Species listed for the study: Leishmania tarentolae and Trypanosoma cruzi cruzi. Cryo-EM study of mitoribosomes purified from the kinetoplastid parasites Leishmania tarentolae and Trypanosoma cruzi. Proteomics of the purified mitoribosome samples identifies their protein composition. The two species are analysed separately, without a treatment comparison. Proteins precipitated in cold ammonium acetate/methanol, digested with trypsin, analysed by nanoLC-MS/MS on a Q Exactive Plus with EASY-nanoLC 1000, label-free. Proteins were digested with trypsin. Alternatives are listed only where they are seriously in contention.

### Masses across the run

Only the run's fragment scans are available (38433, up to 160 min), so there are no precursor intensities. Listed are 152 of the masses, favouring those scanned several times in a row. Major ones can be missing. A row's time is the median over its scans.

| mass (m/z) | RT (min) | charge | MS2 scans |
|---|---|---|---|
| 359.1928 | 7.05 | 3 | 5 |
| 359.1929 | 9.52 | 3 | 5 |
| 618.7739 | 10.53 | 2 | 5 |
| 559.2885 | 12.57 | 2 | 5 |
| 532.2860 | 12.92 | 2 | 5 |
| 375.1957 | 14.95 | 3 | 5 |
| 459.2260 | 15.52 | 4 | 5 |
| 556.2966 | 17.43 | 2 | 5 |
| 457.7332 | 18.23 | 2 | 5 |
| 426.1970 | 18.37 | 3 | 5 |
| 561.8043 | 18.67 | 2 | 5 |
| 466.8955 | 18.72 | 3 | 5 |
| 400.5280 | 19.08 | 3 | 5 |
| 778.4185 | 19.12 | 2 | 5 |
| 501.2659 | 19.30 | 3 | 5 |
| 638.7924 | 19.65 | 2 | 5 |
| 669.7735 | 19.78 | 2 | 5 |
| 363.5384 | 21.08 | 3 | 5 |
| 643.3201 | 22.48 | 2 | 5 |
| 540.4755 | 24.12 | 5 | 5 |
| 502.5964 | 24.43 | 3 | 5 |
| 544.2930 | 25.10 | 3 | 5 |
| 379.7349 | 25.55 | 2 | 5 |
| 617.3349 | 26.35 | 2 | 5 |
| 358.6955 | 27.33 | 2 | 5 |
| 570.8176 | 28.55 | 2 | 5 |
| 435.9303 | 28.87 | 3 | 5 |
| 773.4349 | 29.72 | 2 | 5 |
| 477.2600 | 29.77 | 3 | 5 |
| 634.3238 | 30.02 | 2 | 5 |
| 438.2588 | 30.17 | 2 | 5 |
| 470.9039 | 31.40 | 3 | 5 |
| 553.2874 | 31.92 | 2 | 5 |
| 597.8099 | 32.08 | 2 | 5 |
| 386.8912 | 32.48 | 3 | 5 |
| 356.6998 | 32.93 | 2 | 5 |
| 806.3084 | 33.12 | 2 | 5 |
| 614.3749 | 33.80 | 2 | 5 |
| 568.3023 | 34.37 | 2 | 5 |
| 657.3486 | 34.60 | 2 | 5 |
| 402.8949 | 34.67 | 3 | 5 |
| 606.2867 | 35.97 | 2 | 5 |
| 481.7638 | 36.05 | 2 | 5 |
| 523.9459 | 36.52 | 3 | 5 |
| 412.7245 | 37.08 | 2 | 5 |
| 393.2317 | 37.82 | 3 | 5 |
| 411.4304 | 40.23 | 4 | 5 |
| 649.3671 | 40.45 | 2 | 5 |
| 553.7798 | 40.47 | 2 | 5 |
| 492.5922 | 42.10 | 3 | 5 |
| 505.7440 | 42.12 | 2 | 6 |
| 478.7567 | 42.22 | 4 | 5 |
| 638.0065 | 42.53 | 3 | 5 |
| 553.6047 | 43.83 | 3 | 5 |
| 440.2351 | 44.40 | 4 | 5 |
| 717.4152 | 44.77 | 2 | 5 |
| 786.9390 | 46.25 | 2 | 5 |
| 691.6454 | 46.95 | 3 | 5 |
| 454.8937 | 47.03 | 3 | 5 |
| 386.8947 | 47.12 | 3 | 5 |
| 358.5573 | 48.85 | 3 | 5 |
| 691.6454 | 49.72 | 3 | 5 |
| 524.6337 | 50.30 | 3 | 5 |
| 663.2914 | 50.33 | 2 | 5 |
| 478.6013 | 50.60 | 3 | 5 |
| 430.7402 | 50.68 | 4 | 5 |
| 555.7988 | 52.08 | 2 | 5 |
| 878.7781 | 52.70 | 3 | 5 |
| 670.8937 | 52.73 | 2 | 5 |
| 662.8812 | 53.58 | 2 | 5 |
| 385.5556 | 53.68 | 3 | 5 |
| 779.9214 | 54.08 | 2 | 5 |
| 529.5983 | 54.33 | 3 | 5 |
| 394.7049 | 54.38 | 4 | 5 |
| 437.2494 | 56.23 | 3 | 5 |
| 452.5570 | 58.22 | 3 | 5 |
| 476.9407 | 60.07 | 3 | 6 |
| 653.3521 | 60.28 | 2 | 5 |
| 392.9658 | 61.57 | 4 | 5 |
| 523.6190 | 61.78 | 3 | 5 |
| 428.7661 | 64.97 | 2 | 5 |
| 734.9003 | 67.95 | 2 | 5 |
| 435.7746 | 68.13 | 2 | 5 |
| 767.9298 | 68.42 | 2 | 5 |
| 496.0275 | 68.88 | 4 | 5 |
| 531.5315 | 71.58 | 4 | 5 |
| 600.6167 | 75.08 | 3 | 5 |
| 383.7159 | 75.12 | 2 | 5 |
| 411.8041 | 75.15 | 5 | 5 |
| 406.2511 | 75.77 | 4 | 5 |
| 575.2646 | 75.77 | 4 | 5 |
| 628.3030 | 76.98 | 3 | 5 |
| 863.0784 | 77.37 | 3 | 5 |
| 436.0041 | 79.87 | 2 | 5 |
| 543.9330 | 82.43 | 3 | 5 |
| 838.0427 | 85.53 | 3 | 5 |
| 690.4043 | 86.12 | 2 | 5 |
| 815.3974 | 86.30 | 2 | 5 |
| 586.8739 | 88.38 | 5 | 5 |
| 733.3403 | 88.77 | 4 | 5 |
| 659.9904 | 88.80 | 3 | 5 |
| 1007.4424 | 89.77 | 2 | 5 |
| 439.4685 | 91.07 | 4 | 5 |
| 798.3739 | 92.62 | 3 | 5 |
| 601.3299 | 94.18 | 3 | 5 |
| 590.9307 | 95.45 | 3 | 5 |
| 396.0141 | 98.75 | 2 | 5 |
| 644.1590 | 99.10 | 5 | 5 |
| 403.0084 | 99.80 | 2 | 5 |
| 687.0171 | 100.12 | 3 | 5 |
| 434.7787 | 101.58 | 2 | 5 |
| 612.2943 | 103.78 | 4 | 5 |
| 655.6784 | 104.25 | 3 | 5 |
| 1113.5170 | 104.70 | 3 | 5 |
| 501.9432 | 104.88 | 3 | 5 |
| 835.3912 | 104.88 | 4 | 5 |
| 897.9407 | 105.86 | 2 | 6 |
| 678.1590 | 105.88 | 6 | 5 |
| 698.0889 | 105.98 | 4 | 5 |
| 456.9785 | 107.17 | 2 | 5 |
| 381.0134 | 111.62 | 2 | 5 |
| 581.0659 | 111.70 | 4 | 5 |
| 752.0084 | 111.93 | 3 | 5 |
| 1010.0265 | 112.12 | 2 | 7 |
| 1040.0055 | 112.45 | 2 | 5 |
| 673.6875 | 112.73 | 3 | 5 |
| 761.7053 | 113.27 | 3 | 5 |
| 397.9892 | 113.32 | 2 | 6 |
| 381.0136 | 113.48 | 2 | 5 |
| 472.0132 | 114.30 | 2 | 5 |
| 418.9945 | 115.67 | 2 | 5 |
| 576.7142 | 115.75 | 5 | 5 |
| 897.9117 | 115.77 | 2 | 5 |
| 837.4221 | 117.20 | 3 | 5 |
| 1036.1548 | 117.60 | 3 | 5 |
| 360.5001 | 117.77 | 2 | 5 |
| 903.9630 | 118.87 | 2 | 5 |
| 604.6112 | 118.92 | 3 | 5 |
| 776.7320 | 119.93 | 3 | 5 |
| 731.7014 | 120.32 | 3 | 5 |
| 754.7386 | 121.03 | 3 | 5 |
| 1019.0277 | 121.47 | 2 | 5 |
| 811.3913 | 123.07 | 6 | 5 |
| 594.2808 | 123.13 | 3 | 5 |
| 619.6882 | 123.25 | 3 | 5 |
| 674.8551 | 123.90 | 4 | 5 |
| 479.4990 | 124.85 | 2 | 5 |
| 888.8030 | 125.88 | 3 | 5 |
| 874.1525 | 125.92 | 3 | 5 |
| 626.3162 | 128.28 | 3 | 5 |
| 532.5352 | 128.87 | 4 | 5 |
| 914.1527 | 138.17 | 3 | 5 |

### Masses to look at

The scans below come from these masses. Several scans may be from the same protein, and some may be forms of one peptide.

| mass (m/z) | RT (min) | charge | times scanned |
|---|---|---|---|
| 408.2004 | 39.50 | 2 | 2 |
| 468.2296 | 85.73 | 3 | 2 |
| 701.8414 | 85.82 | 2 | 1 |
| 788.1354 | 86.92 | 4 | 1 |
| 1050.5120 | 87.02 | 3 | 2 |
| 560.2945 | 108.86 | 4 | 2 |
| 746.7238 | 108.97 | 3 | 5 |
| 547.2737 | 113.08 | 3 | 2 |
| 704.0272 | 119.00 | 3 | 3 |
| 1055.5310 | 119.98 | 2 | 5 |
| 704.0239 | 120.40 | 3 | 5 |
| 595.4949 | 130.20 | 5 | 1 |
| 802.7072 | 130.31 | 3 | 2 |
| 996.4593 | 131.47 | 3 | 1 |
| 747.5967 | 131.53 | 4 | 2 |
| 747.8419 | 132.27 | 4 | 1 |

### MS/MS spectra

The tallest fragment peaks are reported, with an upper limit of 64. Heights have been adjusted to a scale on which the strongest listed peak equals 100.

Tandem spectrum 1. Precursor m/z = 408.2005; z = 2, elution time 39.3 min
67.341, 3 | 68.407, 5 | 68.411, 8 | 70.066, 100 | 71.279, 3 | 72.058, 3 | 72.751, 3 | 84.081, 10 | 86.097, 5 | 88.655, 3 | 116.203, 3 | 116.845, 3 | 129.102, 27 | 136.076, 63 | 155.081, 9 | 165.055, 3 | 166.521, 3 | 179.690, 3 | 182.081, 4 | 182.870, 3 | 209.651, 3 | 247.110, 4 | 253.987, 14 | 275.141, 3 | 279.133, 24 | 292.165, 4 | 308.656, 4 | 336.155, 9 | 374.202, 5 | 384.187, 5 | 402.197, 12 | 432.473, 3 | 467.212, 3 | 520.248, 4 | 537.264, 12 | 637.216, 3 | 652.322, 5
Peaks accounted for: 182.081 y1+ +Y, 279.133 y2+ +P, 336.155 y3+ +G, 292.165 b2+ +YK, 537.264 b5+ +TSG, 275.141 b2-NH3+, 308.656 b6-H2O++, 155.081 int GP, 374.202 int KTSG, 70.066 imm(P), 84.081 imm(K-NH3), 136.076 imm(Y)
Rank 1: YKTSGPY [near certain]

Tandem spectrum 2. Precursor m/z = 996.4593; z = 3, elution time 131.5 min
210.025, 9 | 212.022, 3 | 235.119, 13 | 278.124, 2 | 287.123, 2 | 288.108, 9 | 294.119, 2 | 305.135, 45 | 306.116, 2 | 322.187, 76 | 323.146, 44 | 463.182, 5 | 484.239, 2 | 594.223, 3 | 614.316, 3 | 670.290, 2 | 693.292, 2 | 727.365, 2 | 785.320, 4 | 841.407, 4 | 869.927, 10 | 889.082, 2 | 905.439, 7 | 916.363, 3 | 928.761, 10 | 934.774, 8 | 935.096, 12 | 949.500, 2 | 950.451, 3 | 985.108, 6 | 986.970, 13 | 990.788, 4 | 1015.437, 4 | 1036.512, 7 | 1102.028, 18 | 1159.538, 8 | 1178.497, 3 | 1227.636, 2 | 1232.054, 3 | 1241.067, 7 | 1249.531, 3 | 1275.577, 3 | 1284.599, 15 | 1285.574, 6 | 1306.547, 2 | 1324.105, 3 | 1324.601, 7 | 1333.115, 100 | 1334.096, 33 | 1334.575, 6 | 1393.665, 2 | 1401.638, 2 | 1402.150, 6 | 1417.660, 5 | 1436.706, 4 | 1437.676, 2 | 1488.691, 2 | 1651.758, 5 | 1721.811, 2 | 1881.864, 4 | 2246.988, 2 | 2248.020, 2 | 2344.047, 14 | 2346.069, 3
Peaks accounted for: 322.187 y2+ +FR, 484.239 y7++, 1227.636 y9+ +IF, 614.316 y9++, 727.365 y11++ +PE, 841.407 y13++ +PM, 869.927 y14++ +G, 905.439 y15++ +A, 986.970 y16++ +Y, 1036.512 y17++ +V, 1102.028 y18++ +M, 1159.538 y19++ +D, 1241.067 y20++ +Y, 1284.599 y21++ +S, 1333.115 y22++ +P, 889.082 y22+++, 1401.638 y23++ +H, 323.146 b3+ +GQH, 670.290 b6+ +PSY, 785.320 b7+ +D, 916.363 b8+ +M, 1015.437 b9+ +V, 1178.497 b10+ +Y, 1249.531 b11+ +A, 1306.547 b12+ +G, 950.451 y7-NH3+, 1436.706 y11-NH3+, 1721.811 y14-NH3+, 1232.054 y20-H2O++, 1275.577 y21-H2O++, 1324.105 y22-H2O++, 305.135 b3-H2O+, 306.116 b3-NH3+, 693.292 b13-H2O++, 1324.601 b23-H2O++, 990.788 parent-NH3+++, 235.119 int HP, 463.182 int PSYD, 594.223 int PSYDM, 1402.150 y23++ M+1
Rank 1: GQHPSYDMVYAGPMPEIFPNRYDFR [near certain]

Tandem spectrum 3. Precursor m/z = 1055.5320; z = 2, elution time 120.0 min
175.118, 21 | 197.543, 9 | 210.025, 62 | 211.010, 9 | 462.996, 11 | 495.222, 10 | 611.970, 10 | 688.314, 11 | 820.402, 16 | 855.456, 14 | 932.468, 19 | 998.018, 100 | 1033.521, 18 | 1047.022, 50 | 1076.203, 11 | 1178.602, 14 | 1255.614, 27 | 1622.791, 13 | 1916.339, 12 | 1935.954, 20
Peaks accounted for: 175.118 y1+ +R, 932.468 y7+, 1255.614 y10+ +PPE, 820.402 y13++ +PMR, 998.018 y16++ +LKN, 855.456 b7+, 1178.602 b10+ +PPE, 1935.954 b16+, 1622.791 y13-NH3+, 1047.022 parent-NH3++
Rank 1: DLKNPMRPPEFPTPWER [very likely]

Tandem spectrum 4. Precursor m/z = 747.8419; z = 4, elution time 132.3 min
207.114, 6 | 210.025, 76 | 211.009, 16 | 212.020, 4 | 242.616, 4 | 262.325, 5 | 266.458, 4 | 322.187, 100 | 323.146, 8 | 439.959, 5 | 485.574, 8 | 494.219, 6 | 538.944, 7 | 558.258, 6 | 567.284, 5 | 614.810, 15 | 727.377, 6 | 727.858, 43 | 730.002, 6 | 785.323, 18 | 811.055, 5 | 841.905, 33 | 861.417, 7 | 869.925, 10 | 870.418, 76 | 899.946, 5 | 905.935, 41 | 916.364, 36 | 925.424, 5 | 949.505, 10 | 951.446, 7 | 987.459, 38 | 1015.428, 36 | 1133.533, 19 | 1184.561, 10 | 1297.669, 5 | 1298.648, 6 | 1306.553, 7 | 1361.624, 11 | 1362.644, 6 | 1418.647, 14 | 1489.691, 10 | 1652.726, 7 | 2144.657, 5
Compared with scan 2, this peptide measures about 0.98 Da heavier. Shared peaks include that scan's b3+, b7+, b8+, b9+, b12+ and y2+. Shifted by that mass, divided by the ion's charge: scan 2's y9++ to 614.810, y11++ to 727.858, y13++ to 841.905, y14++ to 870.418, y15++ to 905.935.
Peaks accounted for: 322.187 y2+ +FR, 614.810 y9++, 727.858 y11++ +PE, 485.574 y11+++, 841.905 y13++ +PM, 870.418 y14++ +G, 905.935 y15++ +A, 987.459 y16++ +Y, 323.146 b3+ +GQH, 785.323 b7+, 916.364 b8+ +M, 1015.428 b9+ +V, 1306.553 b12+ +YAG, 861.417 y14-H2O++
Rank 1: GQHPSYDMVYAGPMPEIFPN[+0.9840]RYDFR [very likely]

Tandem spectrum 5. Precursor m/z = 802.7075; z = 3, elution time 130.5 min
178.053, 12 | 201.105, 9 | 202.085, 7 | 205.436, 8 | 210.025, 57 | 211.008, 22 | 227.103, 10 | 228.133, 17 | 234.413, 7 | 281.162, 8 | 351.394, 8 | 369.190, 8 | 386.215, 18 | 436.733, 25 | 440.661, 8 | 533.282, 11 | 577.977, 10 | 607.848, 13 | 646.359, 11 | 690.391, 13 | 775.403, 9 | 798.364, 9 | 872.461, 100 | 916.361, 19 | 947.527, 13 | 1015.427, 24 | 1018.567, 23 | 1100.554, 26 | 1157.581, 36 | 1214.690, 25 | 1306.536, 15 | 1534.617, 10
Against scan 2, this peptide measures about 581.26 Da lighter. Shared peaks include that scan's b8+, b9+ and b12+. Shifted by that mass, divided by the ion's charge: scan 2's y11++ to 436.733 (y7++ here).
Peaks accounted for: 386.215 y3+ +PNR, 533.282 y4+ +F, 646.359 y5+ +I, 775.403 y6+ +E, 872.461 y7+ +P, 436.733 y7++, 1100.554 y9+ +PM, 1157.581 y10+ +G, 916.361 b8+, 1015.427 b9+ +V, 1306.536 b12+ +YAG, 1534.617 b14+ +PM, 369.190 y3-NH3+, 227.103 int PE
Rank 1: GQHPSYDMVYAGPMPEIFPNR [very likely]
Probably co-isolated: LNYPVASGIPAFISR, charge 2, m/z 802.94; its peaks: 228.133 b2+, 690.391 y6+, 947.527 y9+, 1018.567 y10+, 1214.690 y12+

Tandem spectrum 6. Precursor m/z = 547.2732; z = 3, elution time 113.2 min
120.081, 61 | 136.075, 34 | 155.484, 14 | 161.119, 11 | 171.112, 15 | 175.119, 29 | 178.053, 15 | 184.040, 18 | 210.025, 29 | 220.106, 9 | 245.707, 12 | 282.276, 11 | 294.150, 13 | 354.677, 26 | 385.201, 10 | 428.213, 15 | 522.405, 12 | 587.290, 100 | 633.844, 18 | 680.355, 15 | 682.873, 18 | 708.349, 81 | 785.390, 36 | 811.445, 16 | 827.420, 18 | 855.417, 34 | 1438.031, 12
Relative to scan 3, the neutral mass is about 470.25 Da lighter. Recurring here: scan 3's y1+. Shifted by that mass: scan 3's b7+ to 385.201 (b3+ here), b10+ to 708.349 (b6+ here).
Peaks accounted for: 175.119 y1+ +R, 587.290 y4+ +PWE, 294.150 y4++, 785.390 y6+ +PT, 385.201 b3+ +PMR, 708.349 b6+ +PPE, 354.677 b6++, 855.417 b7+ +F, 428.213 b7++, 680.355 a6+, 827.420 a7+, 120.081 imm(F)
Rank 1: PMRPPEFPTPWER [very likely]

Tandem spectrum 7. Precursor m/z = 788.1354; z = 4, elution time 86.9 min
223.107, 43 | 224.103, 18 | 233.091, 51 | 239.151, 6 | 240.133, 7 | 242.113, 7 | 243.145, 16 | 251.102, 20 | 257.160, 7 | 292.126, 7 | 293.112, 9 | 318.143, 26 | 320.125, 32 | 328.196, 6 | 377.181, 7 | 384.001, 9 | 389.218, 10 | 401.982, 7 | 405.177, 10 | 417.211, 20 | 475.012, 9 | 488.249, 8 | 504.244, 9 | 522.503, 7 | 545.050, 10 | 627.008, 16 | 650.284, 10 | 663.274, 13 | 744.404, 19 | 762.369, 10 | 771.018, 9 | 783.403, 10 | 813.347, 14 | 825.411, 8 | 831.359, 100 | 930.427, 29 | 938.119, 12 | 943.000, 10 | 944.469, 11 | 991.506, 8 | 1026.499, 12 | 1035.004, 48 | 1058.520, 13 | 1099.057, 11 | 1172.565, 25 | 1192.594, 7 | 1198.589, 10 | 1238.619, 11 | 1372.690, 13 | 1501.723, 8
Peaks accounted for: 663.274 y5+, 831.359 y7+ +PA, 930.427 y8+ +V, 1058.520 y9+ +K, 1172.565 y10+ +N, 1372.690 y12+ +TV, 1501.723 y13+ +E, 1035.004 y20++, 1099.057 y21++ +K, 1198.589 y23++ +AQ, 938.119 y27+++, 251.102 b2+ +YS, 293.112 y2-H2O+, 813.347 y7-H2O+, 1026.499 y20-NH3++, 233.091 b2-H2O+, 320.125 b3-H2O+, 223.107 a2+, 224.103 int SPG-H2O, 242.113 int SPG, 243.145 int NK, 257.160 int QK, 318.143 int PGY, 328.196 int AQK, 405.177 int SPGY, 417.211 int PGYV, 488.249 int PGYVA, 650.284 int PAHTNE
Rank 1: YSSPGYVAQKPDGAGGIETVNKVPAHTNEY [very likely]

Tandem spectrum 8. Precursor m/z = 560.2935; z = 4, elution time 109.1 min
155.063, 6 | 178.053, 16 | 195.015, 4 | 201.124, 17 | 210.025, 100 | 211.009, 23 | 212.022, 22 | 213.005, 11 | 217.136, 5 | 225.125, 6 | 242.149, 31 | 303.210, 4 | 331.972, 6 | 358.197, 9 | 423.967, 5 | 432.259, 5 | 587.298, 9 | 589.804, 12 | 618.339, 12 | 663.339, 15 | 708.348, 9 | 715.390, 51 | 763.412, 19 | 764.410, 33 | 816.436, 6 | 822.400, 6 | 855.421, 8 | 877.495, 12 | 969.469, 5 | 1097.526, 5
Peaks accounted for: 303.210 y2+ +RK, 432.259 y3+ +E, 618.339 y4+ +W, 715.390 y5+ +P, 358.197 y5++, 816.436 y6+ +T, 589.804 b10++, 663.339 b11++ +F, 201.124 a2+, 708.348 int PMRPPE
Rank 1: DLKNPMRPPEFPTPWERK [very likely]

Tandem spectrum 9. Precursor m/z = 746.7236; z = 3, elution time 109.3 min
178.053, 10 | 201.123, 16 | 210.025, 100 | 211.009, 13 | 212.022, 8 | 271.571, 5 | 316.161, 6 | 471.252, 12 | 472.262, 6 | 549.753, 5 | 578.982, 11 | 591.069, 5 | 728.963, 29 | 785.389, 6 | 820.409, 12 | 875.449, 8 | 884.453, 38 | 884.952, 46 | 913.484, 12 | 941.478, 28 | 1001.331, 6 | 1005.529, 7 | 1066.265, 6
Peaks accounted for: 913.484 y7+, 884.453 y14++, 941.478 y15++ +N, 1005.529 y16++ +K, 471.252 b4+, 875.449 y14-H2O++, 201.123 a2+, 884.952 y14++ M+1
Rank 1: DLKNPMRPPEFPTPWERK [toss-up]

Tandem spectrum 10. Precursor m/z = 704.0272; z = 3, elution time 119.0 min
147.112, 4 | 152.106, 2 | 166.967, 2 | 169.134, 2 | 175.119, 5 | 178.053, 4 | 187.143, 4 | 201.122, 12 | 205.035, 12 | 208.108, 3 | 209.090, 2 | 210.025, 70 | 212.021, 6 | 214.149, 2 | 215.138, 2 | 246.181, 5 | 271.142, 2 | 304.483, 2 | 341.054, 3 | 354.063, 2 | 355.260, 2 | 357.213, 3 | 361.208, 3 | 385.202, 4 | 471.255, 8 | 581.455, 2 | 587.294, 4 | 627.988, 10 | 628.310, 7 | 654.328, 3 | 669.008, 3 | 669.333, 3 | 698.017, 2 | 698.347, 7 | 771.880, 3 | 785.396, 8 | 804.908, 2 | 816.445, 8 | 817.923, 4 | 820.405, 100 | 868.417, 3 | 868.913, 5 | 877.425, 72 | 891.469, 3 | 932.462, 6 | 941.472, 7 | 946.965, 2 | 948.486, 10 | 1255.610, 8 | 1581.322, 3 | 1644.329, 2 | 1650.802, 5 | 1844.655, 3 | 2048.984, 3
The same neutral mass as scan 3, in a different charge state. Recurring here: that scan's y1+, y7+, y10+ and y13++.
Peaks accounted for: 175.119 y1+ +R, 587.294 y4+ +PWE, 785.396 y6+ +PT, 932.462 y7+ +F, 1255.610 y10+ +PPE, 628.310 y10++, 771.880 y12++ +MR, 820.405 y13++ +P, 877.425 y14++ +N, 941.472 y15++ +K, 627.988 y15+++, 357.213 b3+ +DLK, 471.255 b4+ +N, 868.417 y14-H2O++, 868.913 y14-NH3++, 654.328 b11-H2O++, 201.122 a2+, 698.017 parent-H2O+++, 698.347 parent-NH3+++, 385.202 int PMR
Rank 1: DLKNPMRPPEFPTPWER [very likely]

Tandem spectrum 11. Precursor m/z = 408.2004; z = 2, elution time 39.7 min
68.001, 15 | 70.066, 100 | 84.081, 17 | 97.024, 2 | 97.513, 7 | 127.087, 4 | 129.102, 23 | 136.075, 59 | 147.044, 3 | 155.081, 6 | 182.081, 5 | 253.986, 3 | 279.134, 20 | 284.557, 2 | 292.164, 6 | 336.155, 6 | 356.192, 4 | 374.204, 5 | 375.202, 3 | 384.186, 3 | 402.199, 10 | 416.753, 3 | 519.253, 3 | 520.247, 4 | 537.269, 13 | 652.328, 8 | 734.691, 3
The same precursor as scan 1 and at about the same time. Recurring here: that scan's b2+, b5+, y1+, y2+ and y3+.
Peaks accounted for: 182.081 y1+ +Y, 279.134 y2+ +P, 336.155 y3+ +G, 652.328 y6+ +KTS, 292.164 b2+ +YK, 537.269 b5+ +TSG, 375.202 b3-H2O+, 519.253 b5-H2O+, 127.087 int GP-CO, 155.081 int GP, 374.204 int KTSG, 70.066 imm(P), 84.081 imm(K-NH3), 136.075 imm(Y)
Rank 1: YKTSGPY [near certain]

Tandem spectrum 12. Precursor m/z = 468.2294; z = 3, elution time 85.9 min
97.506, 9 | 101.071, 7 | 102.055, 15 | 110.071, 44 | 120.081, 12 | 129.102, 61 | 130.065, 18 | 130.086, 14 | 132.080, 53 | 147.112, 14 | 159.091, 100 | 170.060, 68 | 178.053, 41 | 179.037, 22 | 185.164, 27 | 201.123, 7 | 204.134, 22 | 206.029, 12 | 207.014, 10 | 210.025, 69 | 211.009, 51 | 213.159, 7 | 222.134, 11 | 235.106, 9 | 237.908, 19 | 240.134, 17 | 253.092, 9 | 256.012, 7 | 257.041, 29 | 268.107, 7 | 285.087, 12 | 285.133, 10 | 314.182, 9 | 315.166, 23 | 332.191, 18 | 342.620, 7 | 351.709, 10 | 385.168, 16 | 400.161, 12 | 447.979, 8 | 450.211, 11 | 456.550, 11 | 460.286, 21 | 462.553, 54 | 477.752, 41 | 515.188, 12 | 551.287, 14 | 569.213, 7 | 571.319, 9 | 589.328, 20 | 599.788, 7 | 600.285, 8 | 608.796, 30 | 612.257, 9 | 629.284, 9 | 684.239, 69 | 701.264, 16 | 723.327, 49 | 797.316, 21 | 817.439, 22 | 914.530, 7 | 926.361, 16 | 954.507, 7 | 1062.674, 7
Peaks accounted for: 147.112 y1+ +K, 204.134 y2+ +G, 332.191 y3+ +Q, 460.286 y4+ +K, 589.328 y5+ +E, 351.709 y6++ +I, 817.439 y7+ +D, 954.507 y8+ +H, 477.752 y8++, 551.287 y9++ +F, 608.796 y10++ +D, 701.264 b5+, 129.102 y1-H2O+, 130.086 y1-NH3+, 314.182 y3-H2O+, 315.166 y3-NH3+, 222.134 y4-NH3++, 571.319 y5-H2O+, 599.788 y10-H2O++, 462.553 parent-NH3+++, 400.161 int DFH, 515.188 int DFHD, 101.071 imm(Q), 102.055 imm(E), 110.071 imm(H), 120.081 imm(F), 159.091 imm(W), 600.285 y10-H2O++ M+1
Rank 1: WDFHDIEKQGK [near certain]

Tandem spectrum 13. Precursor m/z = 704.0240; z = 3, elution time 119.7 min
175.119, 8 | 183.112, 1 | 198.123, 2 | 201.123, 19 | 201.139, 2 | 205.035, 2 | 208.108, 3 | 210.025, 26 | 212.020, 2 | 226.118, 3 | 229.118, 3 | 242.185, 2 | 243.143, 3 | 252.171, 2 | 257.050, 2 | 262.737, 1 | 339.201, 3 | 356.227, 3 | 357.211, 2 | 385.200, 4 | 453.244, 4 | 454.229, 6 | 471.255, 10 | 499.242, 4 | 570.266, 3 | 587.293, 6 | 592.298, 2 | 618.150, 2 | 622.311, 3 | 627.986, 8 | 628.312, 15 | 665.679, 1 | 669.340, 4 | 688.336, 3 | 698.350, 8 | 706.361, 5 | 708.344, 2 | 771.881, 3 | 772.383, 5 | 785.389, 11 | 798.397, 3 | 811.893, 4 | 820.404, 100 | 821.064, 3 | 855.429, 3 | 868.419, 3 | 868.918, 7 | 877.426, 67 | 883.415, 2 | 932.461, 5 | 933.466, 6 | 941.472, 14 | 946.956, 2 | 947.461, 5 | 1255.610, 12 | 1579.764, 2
The same neutral mass as scan 3, at another charge and at about the same time. Recurring here: scan 3's y1+, y7+, y10+ and y13++.
Peaks accounted for: 175.119 y1+ +R, 587.293 y4+ +PWE, 688.336 y5+ +T, 785.389 y6+ +P, 932.461 y7+ +F, 1255.610 y10+ +PPE, 628.312 y10++, 706.361 y11++ +R, 771.881 y12++ +M, 820.404 y13++ +P, 877.426 y14++ +N, 941.472 y15++ +K, 627.986 y15+++, 665.679 y16+++ +L, 229.118 b2+ +DL, 357.211 b3+ +K, 471.255 b4+ +N, 570.266 y4-NH3+, 811.893 y13-NH3++, 868.419 y14-H2O++, 868.918 y14-NH3++, 339.201 b3-H2O+, 453.244 b4-H2O+, 454.229 b4-NH3+, 201.123 a2+, 698.350 parent-NH3+++, 242.185 int LK, 243.143 int KN, 356.227 int LKN, 385.200 int PMR, 499.242 int NPMR, 708.344 int PMRPPE, 772.383 y12++ M+1, 933.466 y7+ M+1
Rank 1: DLKNPMRPPEFPTPWER [near certain]

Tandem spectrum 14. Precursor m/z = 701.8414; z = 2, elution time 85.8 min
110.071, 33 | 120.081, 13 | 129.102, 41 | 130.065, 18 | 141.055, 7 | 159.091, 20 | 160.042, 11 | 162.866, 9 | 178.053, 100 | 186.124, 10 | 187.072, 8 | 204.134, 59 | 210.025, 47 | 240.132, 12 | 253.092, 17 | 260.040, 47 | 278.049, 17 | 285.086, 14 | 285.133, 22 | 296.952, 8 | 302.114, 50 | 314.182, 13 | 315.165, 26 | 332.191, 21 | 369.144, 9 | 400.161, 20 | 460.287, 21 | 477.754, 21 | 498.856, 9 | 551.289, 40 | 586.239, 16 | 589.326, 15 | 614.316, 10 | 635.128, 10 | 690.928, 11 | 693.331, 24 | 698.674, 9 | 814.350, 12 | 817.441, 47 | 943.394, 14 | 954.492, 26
Same neutral mass as scan 12, in a different charge state and at about the same time. Shared peaks include scan 12's y2+, y3+, y4+, y5+, y7+, y8+, y8++ and y9++.
Peaks accounted for: 204.134 y2+ +GK, 332.191 y3+ +Q, 460.287 y4+ +K, 589.326 y5+ +E, 817.441 y7+ +DI, 954.492 y8+ +H, 477.754 y8++, 551.289 y9++ +F, 302.114 b2+ +WD, 586.239 b4+ +FH, 814.350 b6+ +DI, 943.394 b7+ +E, 129.102 y1-H2O+, 186.124 y2-H2O+, 314.182 y3-H2O+, 315.165 y3-NH3+, 693.331 parent-NH3++, 253.092 int HD, 285.133 int FH, 400.161 int DFH, 110.071 imm(H), 120.081 imm(F), 159.091 imm(W)
Rank 1: WDFHDIEKQGK [near certain]

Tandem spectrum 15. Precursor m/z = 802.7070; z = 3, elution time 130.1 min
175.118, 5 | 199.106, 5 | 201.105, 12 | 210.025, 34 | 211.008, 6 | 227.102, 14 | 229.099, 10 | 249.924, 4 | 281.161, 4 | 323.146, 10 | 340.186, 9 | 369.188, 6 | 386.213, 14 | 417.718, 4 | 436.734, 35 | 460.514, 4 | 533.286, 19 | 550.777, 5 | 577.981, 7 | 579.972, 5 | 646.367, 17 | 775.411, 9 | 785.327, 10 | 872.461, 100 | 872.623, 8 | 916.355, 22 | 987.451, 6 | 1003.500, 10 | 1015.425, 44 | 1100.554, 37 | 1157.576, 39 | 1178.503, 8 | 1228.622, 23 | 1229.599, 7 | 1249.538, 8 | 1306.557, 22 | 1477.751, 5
Same precursor as scan 5 and at about the same time. The peaks in common include that scan's y3+, y4+, y5+, y6+, y7+, y7++, y9+ and y10+.
Peaks accounted for: 175.118 y1+ +R, 386.213 y3+ +PN, 533.286 y4+ +F, 646.367 y5+ +I, 775.411 y6+ +E, 872.461 y7+ +P, 436.734 y7++, 1003.500 y8+ +M, 1100.554 y9+ +P, 550.777 y9++, 1157.576 y10+ +G, 1228.622 y11+ +A, 323.146 b3+ +GQH, 785.327 b7+, 916.355 b8+ +M, 1015.425 b9+ +V, 1178.503 b10+ +Y, 1249.538 b11+ +A, 1306.557 b12+ +G, 369.188 y3-NH3+, 199.106 int PE-CO, 201.105 int PM-CO, 227.102 int PE, 229.099 int PM, 340.186 int PEI
Rank 1: GQHPSYDMVYAGPMPEIFPNR [near certain]

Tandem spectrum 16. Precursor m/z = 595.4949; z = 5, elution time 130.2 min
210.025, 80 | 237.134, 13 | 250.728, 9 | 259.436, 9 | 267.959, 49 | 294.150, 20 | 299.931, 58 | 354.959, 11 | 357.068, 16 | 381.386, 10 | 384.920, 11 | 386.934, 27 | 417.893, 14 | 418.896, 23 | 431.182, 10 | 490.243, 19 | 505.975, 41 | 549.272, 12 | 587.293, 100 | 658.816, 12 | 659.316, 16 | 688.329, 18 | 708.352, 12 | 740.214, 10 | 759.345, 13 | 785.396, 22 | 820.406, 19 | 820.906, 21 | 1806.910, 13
Against scan 10, this peptide measures about 863.38 Da heavier. Recurring here: that scan's y4+, y6+ and y13++.
Peaks accounted for: 490.243 y3+ +WER, 587.293 y4+ +P, 294.150 y4++, 785.396 y6+ +PT, 820.406 y13++, 658.816 b11-H2O++, 659.316 b11-NH3++, 708.352 int PMRPPE, 820.906 y13++ M+1
Rank 1: GYTAEWRDLKNPMRPPEFPTPWER [toss-up]

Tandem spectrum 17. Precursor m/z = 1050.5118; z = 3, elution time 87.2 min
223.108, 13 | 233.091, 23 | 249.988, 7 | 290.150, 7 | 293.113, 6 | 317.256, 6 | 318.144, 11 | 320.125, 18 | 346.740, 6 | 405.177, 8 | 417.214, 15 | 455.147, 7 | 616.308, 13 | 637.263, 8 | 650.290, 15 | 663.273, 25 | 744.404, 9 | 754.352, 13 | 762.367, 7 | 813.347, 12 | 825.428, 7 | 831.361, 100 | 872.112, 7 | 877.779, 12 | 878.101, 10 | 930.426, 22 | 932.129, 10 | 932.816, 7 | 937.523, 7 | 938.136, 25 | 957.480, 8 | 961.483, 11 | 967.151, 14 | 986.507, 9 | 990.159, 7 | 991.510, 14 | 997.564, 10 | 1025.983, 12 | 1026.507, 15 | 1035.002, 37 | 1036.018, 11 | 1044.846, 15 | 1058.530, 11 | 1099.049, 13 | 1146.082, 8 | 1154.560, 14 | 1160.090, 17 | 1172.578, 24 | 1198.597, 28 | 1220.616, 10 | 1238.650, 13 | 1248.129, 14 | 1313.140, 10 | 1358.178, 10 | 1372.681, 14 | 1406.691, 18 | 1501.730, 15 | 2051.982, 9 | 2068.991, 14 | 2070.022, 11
The same neutral mass as scan 7, at another charge and at about the same time. The peaks in common include that scan's y9+, y10+, y12+, y13+, y20++, y21++, y23++ and y27+++.
Peaks accounted for: 663.273 y5+, 831.361 y7+ +PA, 930.426 y8+ +V, 1058.530 y9+ +K, 1172.578 y10+ +N, 1372.681 y12+ +TV, 1501.730 y13+ +E, 2068.991 y20+, 1035.002 y20++, 1099.049 y21++ +K, 1198.597 y23++ +AQ, 1248.129 y24++ +V, 1358.178 y26++ +GY, 1406.691 y27++ +P, 938.136 y27+++, 967.151 y28+++ +S, 754.352 b7+, 1160.090 b23++, 293.113 y2-H2O+, 813.347 y7-H2O+, 1154.560 y10-H2O+, 2051.982 y20-NH3+, 1025.983 y20-H2O++, 233.091 b2-H2O+, 320.125 b3-H2O+, 637.263 b6-H2O+, 223.108 a2+, 1044.846 parent-NH3+++, 318.144 int PGY, 405.177 int SPGY, 417.214 int PGYV, 616.308 int PGYVAQ, 650.290 int PAHTNE
Rank 1: YSSPGYVAQKPDGAGGIETVNKVPAHTNEY [very likely]

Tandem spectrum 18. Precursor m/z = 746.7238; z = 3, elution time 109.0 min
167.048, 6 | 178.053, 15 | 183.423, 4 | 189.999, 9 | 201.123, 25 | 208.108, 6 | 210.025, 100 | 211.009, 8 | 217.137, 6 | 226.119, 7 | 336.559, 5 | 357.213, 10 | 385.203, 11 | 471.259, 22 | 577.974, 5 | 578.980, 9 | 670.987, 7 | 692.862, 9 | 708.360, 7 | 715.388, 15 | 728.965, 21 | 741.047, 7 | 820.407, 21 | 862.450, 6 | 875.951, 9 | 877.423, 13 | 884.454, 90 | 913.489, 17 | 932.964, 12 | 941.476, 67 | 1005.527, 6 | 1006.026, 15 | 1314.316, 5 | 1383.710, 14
Against scan 10, the neutral mass is about 128.09 Da heavier. Recurring here: that scan's b3+ and b4+. Moved by the same mass, divided by the ion's charge: that scan's y4+ to 715.388 (y5+ here), y6+ to 913.489 (y7+ here), y10+ to 1383.710 (y11+ here), y13++ to 884.454 (y14++ here), y14++ to 941.476 (y15++ here).
Peaks accounted for: 715.388 y5+, 913.489 y7+ +PT, 1383.710 y11+, 884.454 y14++ +PMR, 941.476 y15++ +N, 1005.527 y16++ +K, 357.213 b3+ +DLK, 471.259 b4+ +N, 932.964 y15-NH3++, 201.123 a2+, 741.047 parent-NH3+++, 385.203 int PMR
Rank 1: DLKNPMRPPEFPTPWERK [very likely]

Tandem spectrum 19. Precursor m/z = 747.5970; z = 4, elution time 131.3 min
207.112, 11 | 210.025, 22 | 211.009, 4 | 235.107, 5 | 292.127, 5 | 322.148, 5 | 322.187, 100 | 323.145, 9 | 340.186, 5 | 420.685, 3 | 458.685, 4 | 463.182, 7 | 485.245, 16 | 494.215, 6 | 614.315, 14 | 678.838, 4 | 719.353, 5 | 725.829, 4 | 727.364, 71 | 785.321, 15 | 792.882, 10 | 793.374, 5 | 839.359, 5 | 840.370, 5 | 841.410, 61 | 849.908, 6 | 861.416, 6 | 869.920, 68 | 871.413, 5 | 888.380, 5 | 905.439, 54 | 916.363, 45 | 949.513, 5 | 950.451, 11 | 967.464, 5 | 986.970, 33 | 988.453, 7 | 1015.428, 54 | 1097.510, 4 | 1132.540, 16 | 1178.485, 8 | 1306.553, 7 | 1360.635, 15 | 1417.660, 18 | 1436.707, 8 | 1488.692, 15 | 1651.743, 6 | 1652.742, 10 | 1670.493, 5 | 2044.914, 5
Same neutral mass as scan 2, in a different charge state and at about the same time. The peaks in common include scan 2's b12+, y2+, y9++, y11++, y13++, y14++, y15++ and y16++.
Peaks accounted for: 322.187 y2+ +FR, 967.464 y7+, 614.315 y9++ +IF, 678.838 y10++ +E, 727.364 y11++ +P, 485.245 y11+++, 792.882 y12++ +M, 841.410 y13++ +P, 869.920 y14++ +G, 905.439 y15++ +A, 986.970 y16++ +Y, 323.145 b3+ +GQH, 785.321 b7+, 916.363 b8+ +M, 458.685 b8++, 1015.428 b9+ +V, 1178.485 b10+ +Y, 1306.553 b12+ +AG, 292.127 y4-NH3++, 950.451 y7-NH3+, 1097.510 y8-NH3+, 207.112 int YA-CO, 235.107 int YA, 322.148 int HPS, 340.186 int PEI, 463.182 int PSYD
Rank 1: GQHPSYDMVYAGPMPEIFPNRYDFR [near certain]

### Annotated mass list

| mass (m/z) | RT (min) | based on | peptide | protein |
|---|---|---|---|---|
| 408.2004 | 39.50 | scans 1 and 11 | YKTSGPY | Mitochondrial RNA binding protein 1 (A0A2V2WP55) |
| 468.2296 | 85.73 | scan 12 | WDFHDIEKQGK | Mitochondrial RNA binding protein 1 (A0A2V2WP55) |
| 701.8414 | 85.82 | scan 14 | WDFHDIEKQGK | Mitochondrial RNA binding protein 1 (A0A2V2WP55) |
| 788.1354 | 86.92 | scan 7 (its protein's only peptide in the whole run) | YSSPGYVAQKPDGAGGIETVNKVPAHTNEY | Mitochondrial ATP synthase epsilon chain (A0A2V2VNV8) (rests on one peptide) |
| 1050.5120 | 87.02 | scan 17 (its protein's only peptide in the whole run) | YSSPGYVAQKPDGAGGIETVNKVPAHTNEY | Mitochondrial ATP synthase epsilon chain (A0A2V2VNV8) (rests on one peptide) |
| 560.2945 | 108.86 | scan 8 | DLKNPMRPPEFPTPWERK | Mitochondrial RNA binding protein 1 (A0A2V2WP55) |
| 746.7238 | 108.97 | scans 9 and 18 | DLKNPMRPPEFPTPWERK | Mitochondrial RNA binding protein 1 (A0A2V2WP55) |
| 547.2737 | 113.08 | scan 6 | PMRPPEFPTPWER | Mitochondrial RNA binding protein 1 (A0A2V2WP55) |
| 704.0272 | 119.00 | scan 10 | DLKNPMRPPEFPTPWER | Mitochondrial RNA binding protein 1 (A0A2V2WP55) |
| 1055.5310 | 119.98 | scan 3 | DLKNPMRPPEFPTPWER | Mitochondrial RNA binding protein 1 (A0A2V2WP55) |
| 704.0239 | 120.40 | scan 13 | DLKNPMRPPEFPTPWER | Mitochondrial RNA binding protein 1 (A0A2V2WP55) |
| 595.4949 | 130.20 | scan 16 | GYTAEWRDLKNPMRPPEFPTPWER (uncertain) | Mitochondrial RNA binding protein 1 (A0A2V2WP55), if the peptide is right |
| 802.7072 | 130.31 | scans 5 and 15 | GQHPSYDMVYAGPMPEIFPNR | Mitochondrial RNA binding protein 1 (A0A2V2WP55) |
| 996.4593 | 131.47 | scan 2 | GQHPSYDMVYAGPMPEIFPNRYDFR | Mitochondrial RNA binding protein 1 (A0A2V2WP55) |
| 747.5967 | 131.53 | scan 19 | GQHPSYDMVYAGPMPEIFPNRYDFR | Mitochondrial RNA binding protein 1 (A0A2V2WP55) |
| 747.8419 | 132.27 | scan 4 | GQHPSYDMVYAGPMPEIFPN[+0.9840]RYDFR | Mitochondrial RNA binding protein 1 (A0A2V2WP55) |

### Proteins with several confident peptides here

- Scans 1, 2, 3, 4, 5, 6, 8, 10, 11, 12, 13, 14, 15, 18 and 19: 7 peptides of Mitochondrial RNA binding protein 1 (C3747_69g186, A0A2V2WP55, Trypanosoma cruzi). These scans cover residues 740-757, 764-788 and 793-810 of its 810 residues. Scans 9 and 16 may belong here too.